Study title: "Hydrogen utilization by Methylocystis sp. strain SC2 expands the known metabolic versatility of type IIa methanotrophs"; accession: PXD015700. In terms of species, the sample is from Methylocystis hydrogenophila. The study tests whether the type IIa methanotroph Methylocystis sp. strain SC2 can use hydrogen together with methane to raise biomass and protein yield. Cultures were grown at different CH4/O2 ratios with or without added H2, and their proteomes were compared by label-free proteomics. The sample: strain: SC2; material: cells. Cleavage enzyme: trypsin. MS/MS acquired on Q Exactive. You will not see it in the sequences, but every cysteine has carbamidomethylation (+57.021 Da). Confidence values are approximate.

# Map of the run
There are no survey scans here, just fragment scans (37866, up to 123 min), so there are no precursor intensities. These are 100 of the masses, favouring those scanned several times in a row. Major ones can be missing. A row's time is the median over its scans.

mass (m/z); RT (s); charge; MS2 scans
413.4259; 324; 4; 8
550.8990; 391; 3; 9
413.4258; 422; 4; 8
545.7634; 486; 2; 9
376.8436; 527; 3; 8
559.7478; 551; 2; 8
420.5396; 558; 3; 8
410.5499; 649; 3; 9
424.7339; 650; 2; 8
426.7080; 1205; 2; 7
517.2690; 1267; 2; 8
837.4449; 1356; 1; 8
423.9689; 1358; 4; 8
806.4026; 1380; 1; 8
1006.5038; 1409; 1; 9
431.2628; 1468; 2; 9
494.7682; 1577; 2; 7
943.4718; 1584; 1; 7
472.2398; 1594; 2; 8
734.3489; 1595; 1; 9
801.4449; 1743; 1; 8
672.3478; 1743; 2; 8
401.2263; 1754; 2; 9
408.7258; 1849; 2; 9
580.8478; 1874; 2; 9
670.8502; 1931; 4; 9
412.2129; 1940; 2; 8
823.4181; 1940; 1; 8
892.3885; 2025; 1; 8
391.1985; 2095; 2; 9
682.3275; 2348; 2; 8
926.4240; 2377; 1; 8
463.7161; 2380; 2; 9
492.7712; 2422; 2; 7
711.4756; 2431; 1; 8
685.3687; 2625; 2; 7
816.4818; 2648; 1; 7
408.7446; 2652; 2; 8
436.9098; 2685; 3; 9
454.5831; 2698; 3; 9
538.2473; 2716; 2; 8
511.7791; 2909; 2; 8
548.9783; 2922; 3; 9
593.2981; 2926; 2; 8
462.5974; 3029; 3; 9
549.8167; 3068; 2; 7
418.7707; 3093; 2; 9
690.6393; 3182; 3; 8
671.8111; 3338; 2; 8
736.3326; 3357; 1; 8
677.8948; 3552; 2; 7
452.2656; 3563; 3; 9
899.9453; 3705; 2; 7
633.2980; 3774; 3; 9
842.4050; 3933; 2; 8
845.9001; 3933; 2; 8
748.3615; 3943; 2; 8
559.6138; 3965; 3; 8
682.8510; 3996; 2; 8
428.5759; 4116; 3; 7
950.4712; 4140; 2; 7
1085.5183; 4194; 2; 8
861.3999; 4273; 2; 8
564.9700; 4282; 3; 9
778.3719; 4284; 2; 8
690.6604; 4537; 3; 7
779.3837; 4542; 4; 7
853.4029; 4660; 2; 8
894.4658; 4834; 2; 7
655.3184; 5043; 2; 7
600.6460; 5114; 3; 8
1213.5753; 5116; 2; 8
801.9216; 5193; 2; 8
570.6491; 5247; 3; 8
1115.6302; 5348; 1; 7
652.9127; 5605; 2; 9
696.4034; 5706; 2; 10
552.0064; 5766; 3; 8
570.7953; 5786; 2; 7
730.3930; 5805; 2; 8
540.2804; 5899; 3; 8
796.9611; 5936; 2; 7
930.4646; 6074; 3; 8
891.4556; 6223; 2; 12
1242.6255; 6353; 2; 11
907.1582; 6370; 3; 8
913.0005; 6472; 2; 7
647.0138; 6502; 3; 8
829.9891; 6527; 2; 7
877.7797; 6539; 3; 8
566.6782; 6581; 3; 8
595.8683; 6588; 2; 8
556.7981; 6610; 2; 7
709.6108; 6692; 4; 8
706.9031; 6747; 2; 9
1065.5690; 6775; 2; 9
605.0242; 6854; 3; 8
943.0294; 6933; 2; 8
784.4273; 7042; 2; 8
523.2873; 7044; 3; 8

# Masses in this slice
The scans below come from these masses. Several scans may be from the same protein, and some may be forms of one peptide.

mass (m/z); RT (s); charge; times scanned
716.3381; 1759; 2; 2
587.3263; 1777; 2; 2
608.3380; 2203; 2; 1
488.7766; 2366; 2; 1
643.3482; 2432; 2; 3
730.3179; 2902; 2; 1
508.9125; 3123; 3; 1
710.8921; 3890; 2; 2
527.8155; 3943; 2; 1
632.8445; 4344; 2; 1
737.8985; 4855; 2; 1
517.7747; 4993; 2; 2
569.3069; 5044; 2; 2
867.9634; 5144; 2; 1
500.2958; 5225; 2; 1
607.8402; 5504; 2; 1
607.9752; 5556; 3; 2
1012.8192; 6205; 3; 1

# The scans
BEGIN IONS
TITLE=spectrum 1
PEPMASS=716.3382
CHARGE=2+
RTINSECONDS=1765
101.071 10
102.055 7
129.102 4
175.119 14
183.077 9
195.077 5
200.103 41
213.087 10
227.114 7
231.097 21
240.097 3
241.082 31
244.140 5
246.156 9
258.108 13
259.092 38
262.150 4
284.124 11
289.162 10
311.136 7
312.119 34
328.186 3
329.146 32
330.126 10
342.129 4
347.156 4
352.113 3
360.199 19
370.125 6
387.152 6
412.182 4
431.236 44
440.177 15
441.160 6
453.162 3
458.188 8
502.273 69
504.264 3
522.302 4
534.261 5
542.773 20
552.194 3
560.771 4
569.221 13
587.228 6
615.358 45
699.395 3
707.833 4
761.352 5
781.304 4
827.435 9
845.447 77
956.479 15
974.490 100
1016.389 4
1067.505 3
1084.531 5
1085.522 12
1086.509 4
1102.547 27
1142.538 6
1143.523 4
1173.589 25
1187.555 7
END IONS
Ions assigned:
175.119	y1 +R
246.156	y2 +A
360.199	y3 +N
431.236	y4 +A
502.273	y5 +A
615.358	y6 +L
845.447	y8 +ET
974.490	y9 +E
1102.547	y10 +Q
1173.589	y11 +A
259.092	b2 +EE
330.126	b3 +A
458.188	b4 +Q
587.228	b5 +E
827.435	y8-H2O
956.479	y9-H2O
1084.531	y10-H2O
1085.522	y10-NH3
542.773	y10-H2O²⁺
241.082	b2-H2O
312.119	b3-H2O
440.177	b4-H2O
441.160	b4-NH3
569.221	b5-H2O
102.055	a1
231.097	a2
200.103	internal-AQ
240.097	internal-QE-H2O
258.108	internal-QE
311.136	internal-EAQ-H2O
329.146	internal-EAQ
387.152	internal-QEE
101.071	Q immonium
Best candidate: EEAQEETLAANAR
Estimated probability: 0.99

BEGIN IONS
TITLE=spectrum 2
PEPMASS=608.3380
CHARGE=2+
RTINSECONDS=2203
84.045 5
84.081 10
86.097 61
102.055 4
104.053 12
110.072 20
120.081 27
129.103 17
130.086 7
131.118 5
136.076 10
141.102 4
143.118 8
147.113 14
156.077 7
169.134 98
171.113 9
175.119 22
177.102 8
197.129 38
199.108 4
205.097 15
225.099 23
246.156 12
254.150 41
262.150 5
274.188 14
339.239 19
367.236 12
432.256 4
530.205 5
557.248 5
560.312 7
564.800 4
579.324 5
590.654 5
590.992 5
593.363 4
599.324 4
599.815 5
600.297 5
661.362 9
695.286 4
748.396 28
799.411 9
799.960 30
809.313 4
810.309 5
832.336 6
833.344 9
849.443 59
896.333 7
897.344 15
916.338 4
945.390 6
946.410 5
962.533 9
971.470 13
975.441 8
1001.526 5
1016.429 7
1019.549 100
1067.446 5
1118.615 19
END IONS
Ions assigned:
175.119	y1 +R
262.150	y2 +S
432.256	y4 +AV
560.312	y5 +Q
661.362	y6 +T
748.396	y7 +S
849.443	y8 +T
962.533	y9 +L
1019.549	y10 +G
1118.615	y11 +V
197.129	b2 +PV
254.150	b3 +G
367.236	b4 +L
169.134	a2
339.239	a4
143.118	internal-GL-CO
171.113	internal-GL
84.045	Q-NH3 immonium
86.097	L/I immonium
Best candidate: PVGLTSTQAVSR
Estimated probability: 0.99

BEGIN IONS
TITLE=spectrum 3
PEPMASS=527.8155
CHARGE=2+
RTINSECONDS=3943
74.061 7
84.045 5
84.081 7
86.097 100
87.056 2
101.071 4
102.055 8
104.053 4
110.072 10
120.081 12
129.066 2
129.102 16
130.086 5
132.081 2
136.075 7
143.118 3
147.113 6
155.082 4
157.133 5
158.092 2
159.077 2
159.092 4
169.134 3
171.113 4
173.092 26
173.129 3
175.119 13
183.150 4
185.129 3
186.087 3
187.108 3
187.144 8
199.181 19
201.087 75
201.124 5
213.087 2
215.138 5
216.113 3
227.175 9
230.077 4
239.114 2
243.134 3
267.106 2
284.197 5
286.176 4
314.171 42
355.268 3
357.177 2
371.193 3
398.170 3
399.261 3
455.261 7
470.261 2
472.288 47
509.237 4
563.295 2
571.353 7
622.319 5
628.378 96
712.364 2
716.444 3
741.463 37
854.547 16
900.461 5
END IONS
Ions assigned:
175.119	y1 +R
472.288	y4 +PIS
571.353	y5 +V
628.378	y6 +G
741.463	y7 +I
854.547	y8 +L
201.087	b2 +AE
314.171	b3 +L
158.092	y1-NH3
455.261	y4-NH3
173.092	a2
143.118	internal-IG-CO
171.113	internal-IG
173.129	internal-IS-CO
199.181	internal-LI-CO
201.124	internal-IS
215.138	internal-EL-CO
227.175	internal-LI
243.134	internal-EL
284.197	internal-LIG
84.045	E-H2O immonium
86.097	L/I immonium
102.055	E immonium
Best candidate: AELIGVPISR
Estimated probability: 0.99

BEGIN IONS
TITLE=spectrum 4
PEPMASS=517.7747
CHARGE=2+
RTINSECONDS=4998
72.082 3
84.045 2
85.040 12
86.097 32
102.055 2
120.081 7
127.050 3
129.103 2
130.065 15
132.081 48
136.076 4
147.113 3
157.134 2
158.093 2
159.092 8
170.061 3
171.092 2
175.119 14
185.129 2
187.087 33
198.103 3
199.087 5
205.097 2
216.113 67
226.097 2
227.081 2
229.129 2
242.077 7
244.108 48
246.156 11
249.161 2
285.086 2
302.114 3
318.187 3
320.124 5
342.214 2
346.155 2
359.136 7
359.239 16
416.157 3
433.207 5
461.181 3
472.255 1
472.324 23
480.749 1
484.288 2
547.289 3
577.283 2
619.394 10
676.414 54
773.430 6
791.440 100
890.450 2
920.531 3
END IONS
Ions assigned:
175.119	y1 +R
246.156	y2 +A
359.239	y3 +I
472.324	y4 +L
619.394	y5 +F
676.414	y6 +G
791.440	y7 +D
244.108	b2 +GW
359.136	b3 +D
416.157	b4 +G
158.093	y1-NH3
229.129	y2-NH3
342.214	y3-NH3
773.430	y7-H2O
480.749	y8-NH3²⁺
226.097	b2-H2O
216.113	a2
157.134	internal-IA-CO
185.129	internal-IA
205.097	internal-GF
302.114	internal-WD
320.124	internal-DGF
433.207	internal-DGFL
86.097	L/I immonium
120.081	F immonium
159.092	W immonium
Best candidate: GWDGFLIAR
Estimated probability: 0.99

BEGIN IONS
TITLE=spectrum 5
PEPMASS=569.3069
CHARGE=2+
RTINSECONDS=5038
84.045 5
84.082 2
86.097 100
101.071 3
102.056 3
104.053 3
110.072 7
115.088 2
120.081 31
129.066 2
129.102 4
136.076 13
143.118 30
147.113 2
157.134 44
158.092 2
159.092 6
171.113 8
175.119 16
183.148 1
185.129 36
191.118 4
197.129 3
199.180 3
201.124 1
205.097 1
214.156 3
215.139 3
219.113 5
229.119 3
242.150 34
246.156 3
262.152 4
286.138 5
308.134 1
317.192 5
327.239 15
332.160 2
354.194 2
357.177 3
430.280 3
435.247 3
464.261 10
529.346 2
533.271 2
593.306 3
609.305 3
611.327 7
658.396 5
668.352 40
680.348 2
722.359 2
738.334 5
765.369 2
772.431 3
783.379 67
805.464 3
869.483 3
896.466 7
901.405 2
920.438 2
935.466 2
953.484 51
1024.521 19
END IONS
Ions assigned:
175.119	y1 +R
246.156	y2 +A
317.192	y3 +A
464.261	y4 +F
611.327	y5 +F
668.352	y6 +G
783.379	y7 +D
896.466	y8 +I
953.484	y9 +G
1024.521	y10 +A
185.129	b2 +LA
242.150	b3 +G
158.092	y1-NH3
765.369	y7-H2O
935.466	y9-H2O
157.134	a2
214.156	a3
101.071	internal-AG-CO
129.066	internal-AG
143.118	internal-GI-CO
171.113	internal-GI
191.118	internal-FA-CO
201.124	internal-ID-CO
205.097	internal-GF
219.113	internal-FA
229.119	internal-ID
286.138	internal-GID
357.177	internal-AGID
86.097	L/I immonium
120.081	F immonium
Best candidate: LAGIDGFFAAR
Estimated probability: 0.99

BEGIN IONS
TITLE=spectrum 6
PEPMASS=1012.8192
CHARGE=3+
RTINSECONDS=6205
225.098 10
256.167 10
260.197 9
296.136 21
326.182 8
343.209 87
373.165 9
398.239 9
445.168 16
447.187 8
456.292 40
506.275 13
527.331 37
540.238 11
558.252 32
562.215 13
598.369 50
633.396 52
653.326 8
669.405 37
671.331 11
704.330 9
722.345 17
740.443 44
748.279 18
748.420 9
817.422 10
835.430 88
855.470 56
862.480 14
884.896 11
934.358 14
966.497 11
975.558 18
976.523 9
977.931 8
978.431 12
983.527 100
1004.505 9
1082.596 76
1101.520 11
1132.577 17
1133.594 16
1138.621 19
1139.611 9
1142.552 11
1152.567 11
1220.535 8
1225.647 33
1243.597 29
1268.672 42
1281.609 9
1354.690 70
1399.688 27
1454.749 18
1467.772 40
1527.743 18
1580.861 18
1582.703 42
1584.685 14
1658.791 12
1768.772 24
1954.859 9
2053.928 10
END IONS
Ions assigned:
343.209	y3 +PAR
456.292	y4 +L
527.331	y5 +A
598.369	y6 +A
669.405	y7 +A
740.443	y8 +A
855.470	y9 +D
983.527	y10 +Q
1082.596	y11 +V
1268.672	y12 +W
1454.749	y13 +W
1101.520	y20²⁺
225.098	b2 +SH
296.136	b3 +A
506.275	b5 +PI
722.345	b7 +SE
835.430	b8 +L
1152.567	b11 +PGY
1281.609	b12 +E
1582.703	b15 +DGE
1768.772	b16 +W
884.896	b16²⁺
1954.859	b17 +W
977.931	b17²⁺
2053.928	b18 +V
326.182	y3-NH3
966.497	y10-NH3
704.330	b7-H2O
817.422	b8-H2O
256.167	internal-AAL
373.165	internal-WW
447.187	internal-PGYE
562.215	internal-PGYED
978.431	b17²⁺ iso1
Best candidate: SHAPISELPGYEDGEWWVQDAAAALPAR
Estimated probability: 0.99

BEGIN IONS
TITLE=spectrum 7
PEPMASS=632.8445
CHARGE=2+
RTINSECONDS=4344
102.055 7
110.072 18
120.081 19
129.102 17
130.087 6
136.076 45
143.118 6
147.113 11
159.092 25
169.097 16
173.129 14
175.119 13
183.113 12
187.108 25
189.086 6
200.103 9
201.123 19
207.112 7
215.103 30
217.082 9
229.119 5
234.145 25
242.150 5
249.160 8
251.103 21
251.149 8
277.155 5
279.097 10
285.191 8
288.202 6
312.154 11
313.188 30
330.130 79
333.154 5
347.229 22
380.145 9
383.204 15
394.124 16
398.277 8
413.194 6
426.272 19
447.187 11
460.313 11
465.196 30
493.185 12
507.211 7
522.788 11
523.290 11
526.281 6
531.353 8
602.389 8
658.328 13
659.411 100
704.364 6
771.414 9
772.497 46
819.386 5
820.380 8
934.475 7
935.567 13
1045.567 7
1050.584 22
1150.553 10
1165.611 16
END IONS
Ions assigned:
147.113	y1 +K
234.145	y2 +S
347.229	y3 +I
460.313	y4 +L
531.353	y5 +A
602.389	y6 +A
659.411	y7 +G
772.497	y8 +I
1050.584	y10 +DY
1165.611	y11 +D
215.103	b2 +VD
330.130	b3 +D
129.102	y1-H2O
130.087	y1-NH3
187.108	a2
173.129	internal-IS-CO
183.113	internal-IS-H2O
200.103	internal-GAA
201.123	internal-IS
242.150	internal-IGA
249.160	internal-YI-CO
251.103	internal-DY-CO
277.155	internal-YI
279.097	internal-DY
313.188	internal-IGAA
394.124	internal-DDY
507.211	internal-DDYI
136.076	Y immonium
Best candidate: VDDYIGAALISK
Estimated probability: 0.99

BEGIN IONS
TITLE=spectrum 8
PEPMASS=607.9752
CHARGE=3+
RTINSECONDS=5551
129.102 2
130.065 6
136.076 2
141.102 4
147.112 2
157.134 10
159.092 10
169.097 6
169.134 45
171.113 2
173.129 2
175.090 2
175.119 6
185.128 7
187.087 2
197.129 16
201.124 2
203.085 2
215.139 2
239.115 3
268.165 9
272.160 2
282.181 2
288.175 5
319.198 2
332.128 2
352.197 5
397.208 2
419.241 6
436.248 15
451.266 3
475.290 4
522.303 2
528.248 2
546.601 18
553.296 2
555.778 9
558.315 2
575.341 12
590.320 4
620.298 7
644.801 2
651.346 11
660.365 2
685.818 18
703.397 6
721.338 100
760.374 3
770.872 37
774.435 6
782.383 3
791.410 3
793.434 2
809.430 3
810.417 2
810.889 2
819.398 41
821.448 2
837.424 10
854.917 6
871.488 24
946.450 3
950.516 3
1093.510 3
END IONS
Ions assigned:
175.119	y1 +R
419.241	y3 +PF
575.341	y4 +R
288.175	y4²⁺
555.778	y8²⁺
620.298	y9²⁺ +E
685.818	y10²⁺ +M
721.338	y11²⁺ +A
770.872	y12²⁺ +V
819.398	y13²⁺ +P
546.601	y13³⁺
854.917	y14²⁺ +A
185.128	b2 +IA
282.181	b3 +P
558.315	y4-NH3
760.374	y6-NH3
946.450	y7-NH3
810.889	y13-NH3²⁺
157.134	a2
141.102	internal-AP-CO
169.097	internal-AP
169.134	internal-PV-CO
171.113	internal-VA
175.090	internal-AM-CO
197.129	internal-PV
203.085	internal-AM
268.165	internal-APV
332.128	internal-AME
528.248	internal-PVAME
159.092	W immonium
Best candidate: IAPVAMEFWSDRPFR
Estimated probability: 0.99
Likely also present: THLVAEWLPALDGVTAK (3+), giving y1 147.112, b2 239.115, y3 319.198, b3 352.197, b4 451.266, y5 475.290, b5 522.303, b6 651.346, y7 703.397, y8 774.435, b7 837.424, y9 871.488

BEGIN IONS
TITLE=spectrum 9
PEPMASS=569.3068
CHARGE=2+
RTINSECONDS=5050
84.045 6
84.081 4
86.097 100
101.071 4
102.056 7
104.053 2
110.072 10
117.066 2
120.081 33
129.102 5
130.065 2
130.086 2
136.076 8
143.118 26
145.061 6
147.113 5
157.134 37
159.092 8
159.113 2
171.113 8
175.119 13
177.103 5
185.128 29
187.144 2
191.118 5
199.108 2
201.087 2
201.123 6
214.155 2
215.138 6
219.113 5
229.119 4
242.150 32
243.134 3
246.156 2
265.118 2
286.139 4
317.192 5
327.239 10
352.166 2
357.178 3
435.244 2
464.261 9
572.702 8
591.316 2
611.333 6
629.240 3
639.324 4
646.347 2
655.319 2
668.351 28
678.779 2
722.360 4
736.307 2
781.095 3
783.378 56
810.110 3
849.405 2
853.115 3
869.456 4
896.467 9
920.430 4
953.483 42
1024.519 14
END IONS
The same precursor as scan 5 and at about the same time. Recurring here: that scan's y3, y4, y5, y6, y7, y8, y9 and y10.
Ions assigned:
175.119	y1 +R
246.156	y2 +A
317.192	y3 +A
464.261	y4 +F
611.333	y5 +F
668.351	y6 +G
783.378	y7 +D
896.467	y8 +I
953.483	y9 +G
1024.519	y10 +A
185.128	b2 +LA
242.150	b3 +G
157.134	a2
214.155	a3
143.118	internal-GI-CO
171.113	internal-GI
191.118	internal-FA-CO
201.123	internal-ID-CO
219.113	internal-FA
229.119	internal-ID
286.139	internal-GID
352.166	internal-GFF
357.178	internal-AGID
86.097	L/I immonium
120.081	F immonium
Best candidate: LAGIDGFFAAR
Estimated probability: 0.99

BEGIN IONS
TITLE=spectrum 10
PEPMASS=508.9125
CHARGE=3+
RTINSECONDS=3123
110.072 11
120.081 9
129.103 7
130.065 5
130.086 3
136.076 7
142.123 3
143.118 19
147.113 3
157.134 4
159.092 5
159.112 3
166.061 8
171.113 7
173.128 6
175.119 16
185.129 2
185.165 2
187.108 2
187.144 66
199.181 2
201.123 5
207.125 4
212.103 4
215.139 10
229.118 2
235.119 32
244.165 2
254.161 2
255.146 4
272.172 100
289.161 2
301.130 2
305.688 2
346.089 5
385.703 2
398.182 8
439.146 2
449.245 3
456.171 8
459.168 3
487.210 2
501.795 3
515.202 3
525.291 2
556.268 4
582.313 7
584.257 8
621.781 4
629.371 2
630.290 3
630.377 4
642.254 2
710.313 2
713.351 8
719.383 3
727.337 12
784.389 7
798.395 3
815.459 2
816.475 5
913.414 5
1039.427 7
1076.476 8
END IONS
Ions assigned:
175.119	y1 +R
272.172	y2 +P
630.290	y5 +NED
727.337	y6 +P
913.414	y7 +W
1076.476	y8 +Y
215.139	b2 +TL
449.245	b4 +PH
798.395	b6 +YW
254.161	y2-H2O
255.146	y2-NH3
710.313	y6-NH3
187.144	a2
207.125	internal-PH-CO
212.103	internal-PN
235.119	internal-PH
301.130	internal-HY
398.182	internal-PHY
456.171	internal-PNED
487.210	internal-HYW
110.072	H immonium
136.076	Y immonium
159.092	W immonium
Best candidate: TLPHYWPNEDPR
Estimated probability: 0.99

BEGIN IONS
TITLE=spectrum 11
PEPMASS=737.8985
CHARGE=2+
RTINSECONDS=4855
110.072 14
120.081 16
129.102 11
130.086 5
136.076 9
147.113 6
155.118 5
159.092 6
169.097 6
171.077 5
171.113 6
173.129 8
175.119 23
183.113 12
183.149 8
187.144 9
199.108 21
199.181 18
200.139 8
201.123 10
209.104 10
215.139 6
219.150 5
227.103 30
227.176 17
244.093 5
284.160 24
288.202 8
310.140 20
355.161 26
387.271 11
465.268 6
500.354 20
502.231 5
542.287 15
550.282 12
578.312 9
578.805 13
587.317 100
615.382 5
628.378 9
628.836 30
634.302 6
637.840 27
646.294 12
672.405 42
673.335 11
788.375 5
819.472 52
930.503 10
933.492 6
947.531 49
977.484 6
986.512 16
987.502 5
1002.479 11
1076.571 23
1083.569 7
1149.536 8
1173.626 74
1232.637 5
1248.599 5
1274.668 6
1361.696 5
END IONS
Ions assigned:
175.119	y1 +R
288.202	y2 +I
387.271	y3 +V
500.354	y4 +I
615.382	y5 +D
672.405	y6 +G
819.472	y7 +F
947.531	y8 +Q
1076.571	y9 +E
1173.626	y10 +P
587.317	y10²⁺
1274.668	y11 +T
637.840	y11²⁺
1361.696	y12 +S
201.123	b2 +LS
930.503	y8-NH3
465.268	y8-H2O²⁺
578.312	y10-H2O²⁺
578.805	y10-NH3²⁺
628.836	y11-H2O²⁺
183.113	b2-H2O
284.160	b3-H2O
173.129	a2
171.113	internal-TP-CO
199.108	internal-TP
227.103	internal-PE
355.161	internal-PEQ
502.231	internal-PEQF
120.081	F immonium
Best candidate: LSTPEQFGDIVIR
Estimated probability: 0.99

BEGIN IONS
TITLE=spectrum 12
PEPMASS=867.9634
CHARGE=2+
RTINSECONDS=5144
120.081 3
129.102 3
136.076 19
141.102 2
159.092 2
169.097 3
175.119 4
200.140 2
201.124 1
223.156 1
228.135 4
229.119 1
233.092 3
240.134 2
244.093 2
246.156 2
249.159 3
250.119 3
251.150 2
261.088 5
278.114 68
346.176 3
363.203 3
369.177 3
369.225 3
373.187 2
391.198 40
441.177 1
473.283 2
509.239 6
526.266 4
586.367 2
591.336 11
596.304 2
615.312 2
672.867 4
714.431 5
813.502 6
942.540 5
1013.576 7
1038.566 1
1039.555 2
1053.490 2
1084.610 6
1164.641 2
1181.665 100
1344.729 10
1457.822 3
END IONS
Ions assigned:
175.119	y1 +R
246.156	y2 +A
473.283	y4 +NL
586.367	y5 +L
714.431	y6 +Q
813.502	y7 +V
942.540	y8 +E
1013.576	y9 +A
1084.610	y10 +A
1181.665	y11 +P
591.336	y11²⁺
1344.729	y12 +Y
672.867	y12²⁺
1457.822	y13 +L
278.114	b2 +YN
391.198	b3 +L
1164.641	y11-NH3
261.088	b2-NH3
373.187	b3-H2O
250.119	a2
363.203	a3
141.102	internal-PA-CO
169.097	internal-PA
200.140	internal-NL-CO
201.124	internal-EV-CO
228.135	internal-NL
229.119	internal-EV
240.134	internal-PAA
369.177	internal-PAAE
596.304	internal-PAAEVQ
136.076	Y immonium
Best candidate: YNLYPAAEVQLNLAR
Estimated probability: 0.99

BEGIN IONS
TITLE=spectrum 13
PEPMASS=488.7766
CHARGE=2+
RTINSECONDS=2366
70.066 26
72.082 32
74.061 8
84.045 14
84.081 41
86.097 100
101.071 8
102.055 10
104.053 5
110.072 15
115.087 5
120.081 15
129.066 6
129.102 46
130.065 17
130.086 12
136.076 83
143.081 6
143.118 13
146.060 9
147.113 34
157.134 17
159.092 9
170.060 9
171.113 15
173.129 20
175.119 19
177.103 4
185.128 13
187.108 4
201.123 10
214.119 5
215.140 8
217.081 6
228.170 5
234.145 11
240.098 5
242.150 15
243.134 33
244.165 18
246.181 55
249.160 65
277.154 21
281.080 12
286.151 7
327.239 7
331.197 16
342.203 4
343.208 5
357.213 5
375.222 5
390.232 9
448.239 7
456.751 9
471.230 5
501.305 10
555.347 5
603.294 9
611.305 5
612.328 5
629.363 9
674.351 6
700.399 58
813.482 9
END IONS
Ions assigned:
147.113	y1 +K
244.165	y2 +P
331.197	y3 +S
501.305	y5 +GL
629.363	y6 +Q
700.399	y7 +A
813.482	y8 +L
277.154	b2 +YL
129.102	y1-H2O
130.086	y1-NH3
242.150	y5-H2O²⁺
249.160	a2
143.118	internal-GL-CO
157.134	internal-LA-CO
171.113	internal-GL
173.129	internal-LS-CO
185.128	internal-LA
201.123	internal-LS
70.066	P immonium
84.045	Q-NH3 immonium
84.081	K-NH3 immonium
86.097	L/I immonium
101.071	Q immonium
136.076	Y immonium
Best candidate: YLAQGLSPK
Estimated probability: 0.99

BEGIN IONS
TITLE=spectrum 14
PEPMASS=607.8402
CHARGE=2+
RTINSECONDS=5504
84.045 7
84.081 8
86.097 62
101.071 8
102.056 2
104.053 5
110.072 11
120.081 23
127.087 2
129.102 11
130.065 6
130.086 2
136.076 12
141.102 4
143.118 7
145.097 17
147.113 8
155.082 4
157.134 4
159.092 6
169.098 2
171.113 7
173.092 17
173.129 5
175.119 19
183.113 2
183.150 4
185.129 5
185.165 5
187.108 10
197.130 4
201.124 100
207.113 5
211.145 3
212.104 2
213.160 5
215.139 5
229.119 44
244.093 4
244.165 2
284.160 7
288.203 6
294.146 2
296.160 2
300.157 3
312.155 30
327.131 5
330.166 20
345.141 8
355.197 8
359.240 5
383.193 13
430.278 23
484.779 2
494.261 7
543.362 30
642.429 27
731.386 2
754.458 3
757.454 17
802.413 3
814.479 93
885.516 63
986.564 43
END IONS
Ions assigned:
175.119	y1 +R
288.203	y2 +L
359.240	y3 +A
430.278	y4 +A
543.362	y5 +I
642.429	y6 +V
757.454	y7 +D
814.479	y8 +G
885.516	y9 +A
986.564	y10 +T
229.119	b2 +DL
330.166	b3 +T
484.779	y10-H2O²⁺
312.155	b3-H2O
383.193	b4-H2O
201.124	a2
145.097	internal-TA-CO
155.082	internal-TA-H2O
157.134	internal-IA-CO
173.092	internal-TA
185.129	internal-IA
185.165	internal-VI-CO
197.130	internal-LT-H2O
213.160	internal-VI
215.139	internal-LT
244.093	internal-AGD
345.141	internal-TAGD
86.097	L/I immonium
Best candidate: DLTAGDVIAALR
Estimated probability: 0.99

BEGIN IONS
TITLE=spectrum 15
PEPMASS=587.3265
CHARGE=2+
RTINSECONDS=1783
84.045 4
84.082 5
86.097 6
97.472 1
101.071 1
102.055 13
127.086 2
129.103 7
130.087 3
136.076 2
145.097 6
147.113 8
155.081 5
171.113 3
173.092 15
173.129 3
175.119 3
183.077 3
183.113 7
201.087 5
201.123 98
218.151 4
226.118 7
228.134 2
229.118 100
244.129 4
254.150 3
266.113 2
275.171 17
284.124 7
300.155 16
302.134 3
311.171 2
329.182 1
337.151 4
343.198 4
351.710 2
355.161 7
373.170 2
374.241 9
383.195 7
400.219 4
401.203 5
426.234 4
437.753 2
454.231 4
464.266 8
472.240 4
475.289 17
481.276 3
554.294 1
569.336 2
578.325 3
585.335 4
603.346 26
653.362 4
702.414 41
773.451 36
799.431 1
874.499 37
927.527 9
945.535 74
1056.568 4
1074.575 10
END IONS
Ions assigned:
147.113	y1 +K
218.151	y2 +A
275.171	y3 +G
374.241	y4 +V
475.289	y5 +T
603.346	y6 +Q
702.414	y7 +V
351.710	y7²⁺
773.451	y8 +A
874.499	y9 +T
437.753	y9²⁺
945.535	y10 +A
1074.575	y11 +E
229.118	b2 +VE
300.155	b3 +A
401.203	b4 +T
472.240	b5 +A
129.103	y1-H2O
130.087	y1-NH3
585.335	y6-H2O
343.198	y7-NH3²⁺
927.527	y10-H2O
464.266	y10-H2O²⁺
1056.568	y11-H2O
383.195	b4-H2O
454.231	b5-H2O
201.123	a2
578.325	precursor-H2O²⁺
145.097	internal-AT-CO
155.081	internal-AT-H2O
171.113	internal-AV
173.092	internal-AT
183.077	internal-EA-H2O
201.087	internal-EA
226.118	internal-ATA-H2O
228.134	internal-VQ
244.129	internal-ATA
284.124	internal-EAT-H2O
302.134	internal-EAT
311.171	internal-VQT-H2O
329.182	internal-VQT
373.170	internal-EATA
400.219	internal-TAVQ
84.045	E-H2O immonium
84.082	K-NH3 immonium
101.071	Q immonium
102.055	E immonium
Best candidate: VEATAVQTVGAK
Estimated probability: 0.99

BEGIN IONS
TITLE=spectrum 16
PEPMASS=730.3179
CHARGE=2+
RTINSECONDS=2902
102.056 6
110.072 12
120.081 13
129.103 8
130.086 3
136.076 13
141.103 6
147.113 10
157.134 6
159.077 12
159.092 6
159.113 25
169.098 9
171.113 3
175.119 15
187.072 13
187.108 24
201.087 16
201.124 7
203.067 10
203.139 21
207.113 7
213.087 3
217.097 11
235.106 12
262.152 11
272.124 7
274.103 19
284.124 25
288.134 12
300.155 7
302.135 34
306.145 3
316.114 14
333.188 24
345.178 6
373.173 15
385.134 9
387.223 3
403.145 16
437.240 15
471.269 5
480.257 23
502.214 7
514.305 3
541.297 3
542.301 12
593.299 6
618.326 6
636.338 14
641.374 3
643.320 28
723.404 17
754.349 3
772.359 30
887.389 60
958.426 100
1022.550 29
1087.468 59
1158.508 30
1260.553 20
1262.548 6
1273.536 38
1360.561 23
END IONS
Ions assigned:
175.119	y1 +R
262.152	y2 +S
333.188	y3 +A
480.257	y4 +F
643.320	y5 +Y
772.359	y6 +E
887.389	y7 +D
958.426	y8 +A
1087.468	y9 +E
1158.508	y10 +A
1273.536	y11 +D
1360.561	y12 +S
187.108	b2 +VS
302.135	b3 +D
373.173	b4 +A
502.214	b5 +E
754.349	y6-H2O
169.098	b2-H2O
284.124	b3-H2O
159.113	a2
345.178	a4
159.077	internal-AS
187.072	internal-DA
201.087	internal-AE
203.067	internal-SD
272.124	internal-AEA
274.103	internal-SDA
288.134	internal-FAS-H2O
306.145	internal-FAS
316.114	internal-DAE
403.145	internal-SDAE
102.056	E immonium
120.081	F immonium
136.076	Y immonium
Best candidate: VSDAEADEYFASR
Estimated probability: 0.99

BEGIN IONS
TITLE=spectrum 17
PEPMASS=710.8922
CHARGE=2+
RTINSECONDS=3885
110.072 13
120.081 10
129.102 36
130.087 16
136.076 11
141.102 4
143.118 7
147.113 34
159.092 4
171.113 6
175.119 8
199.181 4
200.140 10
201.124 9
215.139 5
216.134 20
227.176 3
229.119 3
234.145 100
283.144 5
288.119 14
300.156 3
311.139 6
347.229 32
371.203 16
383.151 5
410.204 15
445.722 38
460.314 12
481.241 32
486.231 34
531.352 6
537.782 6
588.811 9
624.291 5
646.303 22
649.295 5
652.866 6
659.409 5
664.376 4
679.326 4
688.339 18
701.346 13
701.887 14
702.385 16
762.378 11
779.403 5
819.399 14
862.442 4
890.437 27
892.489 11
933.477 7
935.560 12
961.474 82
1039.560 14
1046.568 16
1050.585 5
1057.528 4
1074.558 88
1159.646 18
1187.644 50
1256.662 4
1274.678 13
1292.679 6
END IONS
Against scan 7, this peptide measures about 156.10 Da heavier. The peaks in common include that scan's y1, y2, y3, y4, y5, y7 and y10. Moved by the same mass: scan 7's b2 to 371.203 (b3 here), b3 to 486.231 (b4 here).
Ions assigned:
147.113	y1 +K
234.145	y2 +S
347.229	y3 +I
460.314	y4 +L
531.352	y5 +A
659.409	y7 +GA
935.560	y9 +YI
1050.585	y10 +D
371.203	b3 +RVD
486.231	b4 +D
649.295	b5 +Y
762.378	b6 +I
819.399	b7 +G
410.204	b7²⁺
890.437	b8 +A
445.722	b8²⁺
961.474	b9 +A
481.241	b9²⁺
1074.558	b10 +L
537.782	b10²⁺
1187.644	b11 +I
1274.678	b12 +S
129.102	y1-H2O
130.087	y1-NH3
216.134	y2-H2O
1057.528	b10-NH3
1256.662	b12-H2O
862.442	a8
933.477	a9
1046.568	a10
1159.646	a11
701.887	precursor-H2O²⁺
702.385	precursor-NH3²⁺
143.118	internal-IG-CO
171.113	internal-IG
199.181	internal-LI-CO
201.124	internal-IS
227.176	internal-LI
136.076	Y immonium
Best candidate: RVDDYIGAALISK
Estimated probability: 0.99

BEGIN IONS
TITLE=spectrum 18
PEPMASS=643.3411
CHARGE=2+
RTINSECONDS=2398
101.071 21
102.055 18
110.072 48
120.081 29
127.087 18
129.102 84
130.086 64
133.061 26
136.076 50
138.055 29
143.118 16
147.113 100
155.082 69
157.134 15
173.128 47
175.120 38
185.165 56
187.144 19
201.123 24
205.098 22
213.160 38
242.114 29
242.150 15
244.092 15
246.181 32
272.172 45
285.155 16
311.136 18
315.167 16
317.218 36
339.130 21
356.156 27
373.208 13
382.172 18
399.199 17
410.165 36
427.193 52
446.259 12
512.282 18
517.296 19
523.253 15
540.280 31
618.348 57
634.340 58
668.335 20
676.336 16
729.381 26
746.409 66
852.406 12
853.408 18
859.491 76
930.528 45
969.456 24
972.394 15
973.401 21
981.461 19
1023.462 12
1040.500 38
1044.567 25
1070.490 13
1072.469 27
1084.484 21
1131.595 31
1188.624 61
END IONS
Ions assigned:
147.113	y1 +K
246.181	y2 +V
317.218	y3 +A
446.259	y4 +E
517.296	y5 +A
618.348	y6 +T
746.409	y7 +Q
859.491	y8 +L
930.528	y9 +A
1044.567	y10 +N
1131.595	y11 +S
1188.624	y12 +G
155.082	b2 +PG
242.114	b3 +S
356.156	b4 +N
427.193	b5 +A
540.280	b6 +L
668.335	b7 +Q
969.456	b10 +TAE
1040.500	b11 +A
129.102	y1-H2O
130.086	y1-NH3
729.381	y7-NH3
339.130	b4-NH3
410.165	b5-NH3
523.253	b6-NH3
1023.462	b11-NH3
127.087	a2
399.199	a5
512.282	a6
634.340	precursor-H2O²⁺
242.150	internal-LQ
101.071	Q immonium
102.055	E immonium
Best candidate: PGSNALQTAEAVK
Estimated probability: 0.99

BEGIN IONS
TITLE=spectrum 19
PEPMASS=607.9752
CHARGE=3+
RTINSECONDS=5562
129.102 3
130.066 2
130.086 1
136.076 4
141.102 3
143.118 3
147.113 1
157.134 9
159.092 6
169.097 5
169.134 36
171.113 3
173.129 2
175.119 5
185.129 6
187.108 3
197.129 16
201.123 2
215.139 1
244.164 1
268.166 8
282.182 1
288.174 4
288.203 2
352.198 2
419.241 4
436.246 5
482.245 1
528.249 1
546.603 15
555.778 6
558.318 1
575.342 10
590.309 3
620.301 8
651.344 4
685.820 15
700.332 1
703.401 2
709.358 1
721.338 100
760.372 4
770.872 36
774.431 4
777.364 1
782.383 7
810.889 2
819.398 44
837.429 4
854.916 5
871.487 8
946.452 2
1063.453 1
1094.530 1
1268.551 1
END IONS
The same precursor as scan 8 and at about the same time. The peaks in common include scan 8's y8²⁺, y9²⁺, y10²⁺, y11²⁺, y12²⁺, y13²⁺, y13³⁺ and y14²⁺.
Ions assigned:
175.119	y1 +R
419.241	y3 +PF
575.342	y4 +R
288.174	y4²⁺
482.245	y7²⁺ +WSD
555.778	y8²⁺ +F
620.301	y9²⁺ +E
685.820	y10²⁺ +M
721.338	y11²⁺ +A
770.872	y12²⁺ +V
819.398	y13²⁺ +P
546.603	y13³⁺
854.916	y14²⁺ +A
185.129	b2 +IA
282.182	b3 +P
558.318	y4-NH3
760.372	y6-NH3
946.452	y7-NH3
810.889	y13-NH3²⁺
157.134	a2
141.102	internal-AP-CO
143.118	internal-VA-CO
169.097	internal-AP
169.134	internal-PV-CO
171.113	internal-VA
197.129	internal-PV
268.166	internal-APV
528.249	internal-PVAME
159.092	W immonium
Best candidate: IAPVAMEFWSDRPFR
Estimated probability: 0.99
Likely also present: THLVAEWLPALDGVTAK (3+), giving y1 147.113, b3 352.198, b6 651.344, y7 703.401, b7 837.429, y9 871.487

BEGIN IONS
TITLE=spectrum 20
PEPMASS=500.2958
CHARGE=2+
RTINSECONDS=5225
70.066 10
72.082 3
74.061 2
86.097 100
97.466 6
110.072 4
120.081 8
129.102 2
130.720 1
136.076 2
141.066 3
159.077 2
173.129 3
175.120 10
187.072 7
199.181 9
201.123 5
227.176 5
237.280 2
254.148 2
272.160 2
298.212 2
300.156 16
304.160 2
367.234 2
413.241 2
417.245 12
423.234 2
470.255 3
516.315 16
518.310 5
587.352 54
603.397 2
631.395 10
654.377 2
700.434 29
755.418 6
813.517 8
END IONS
Ions assigned:
175.120	y1 +R
304.160	y2 +E
417.245	y3 +L
516.315	y4 +V
587.352	y5 +A
700.434	y6 +L
813.517	y7 +L
187.072	b2 +AD
300.156	b3 +L
413.241	b4 +L
159.077	a2
272.160	a3
199.181	internal-LL-CO
227.176	internal-LL
298.212	internal-LLA
72.082	V immonium
86.097	L/I immonium
Best candidate: ADLLAVLER
Estimated probability: 0.99

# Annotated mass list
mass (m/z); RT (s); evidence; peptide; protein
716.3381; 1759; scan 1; EEAQEETLAANAR; O-methyltransferase (A0A3G8M7Q1)
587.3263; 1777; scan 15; VEATAVQTVGAK; O-methyltransferase (A0A3G8M7Q1)
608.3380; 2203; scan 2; PVGLTSTQAVSR; truB
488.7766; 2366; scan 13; YLAQGLSPK; Efflux pump membrane transporter (A0ABX6ED44)
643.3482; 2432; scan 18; PGSNALQTAEAVK; Efflux pump membrane transporter (A0ABX6ED44)
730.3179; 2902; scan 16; VSDAEADEYFASR; pdxH
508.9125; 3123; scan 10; TLPHYWPNEDPR; Methyltransferase domain-containing protein (A0ABX6EL40)
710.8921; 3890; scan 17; RVDDYIGAALISK; O-methyltransferase (A0A3G8M7Q1)
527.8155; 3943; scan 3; AELIGVPISR; Efflux pump membrane transporter (A0ABX6ED44)
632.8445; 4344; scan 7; VDDYIGAALISK; O-methyltransferase (A0A3G8M7Q1)
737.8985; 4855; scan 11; LSTPEQFGDIVIR; Efflux pump membrane transporter (A0ABX6ED44)
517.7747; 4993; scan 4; GWDGFLIAR; O-methyltransferase (A0A3G8M7Q1)
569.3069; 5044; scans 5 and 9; LAGIDGFFAAR; Methyltransferase domain-containing protein (A0ABX6EL40)
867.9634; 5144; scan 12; YNLYPAAEVQLNLAR; Efflux pump membrane transporter (A0ABX6ED44)
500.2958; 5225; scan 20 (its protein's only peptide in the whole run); ADLLAVLER; cysE (rests on one peptide)
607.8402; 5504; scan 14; DLTAGDVIAALR; Efflux pump membrane transporter (A0ABX6ED44)
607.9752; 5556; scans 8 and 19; IAPVAMEFWSDRPFR; pdxH
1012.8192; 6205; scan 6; SHAPISELPGYEDGEWWVQDAAAALPAR; Methyltransferase domain-containing protein (A0ABX6EL40)

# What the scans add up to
- Scans 1, 4, 7, 15 and 17: 5 peptides of O-methyltransferase (EHO51_10945, A0A3G8M7Q1, Methylocystis rosea). These scans cover residues 9-34 and 200-220 of its 222 residues.
- Scans 3, 11, 12, 13, 14 and 18: 6 peptides of Efflux pump membrane transporter (F7D13_01670, A0ABX6ED44, Methylocystis rosea). These scans cover residues 200-211, 243-255, 297-309, 421-429, 745-754 and 828-842 of its 1093 residues.
- Scans 5, 6, 9 and 10: 3 peptides of Methyltransferase domain-containing protein (F7D13_12660, A0ABX6EL40, Methylocystis rosea). These scans cover residues 220-247 and 421-443 of its 448 residues.
- Scans 8, 16 and 19: 2 peptides of Pyridoxine/pyridoxamine 5'-phosphate oxidase (pdxH, A0ABX6EL28, Methylocystis rosea). These scans cover residues 105-117 and 167-181 of its 204 residues.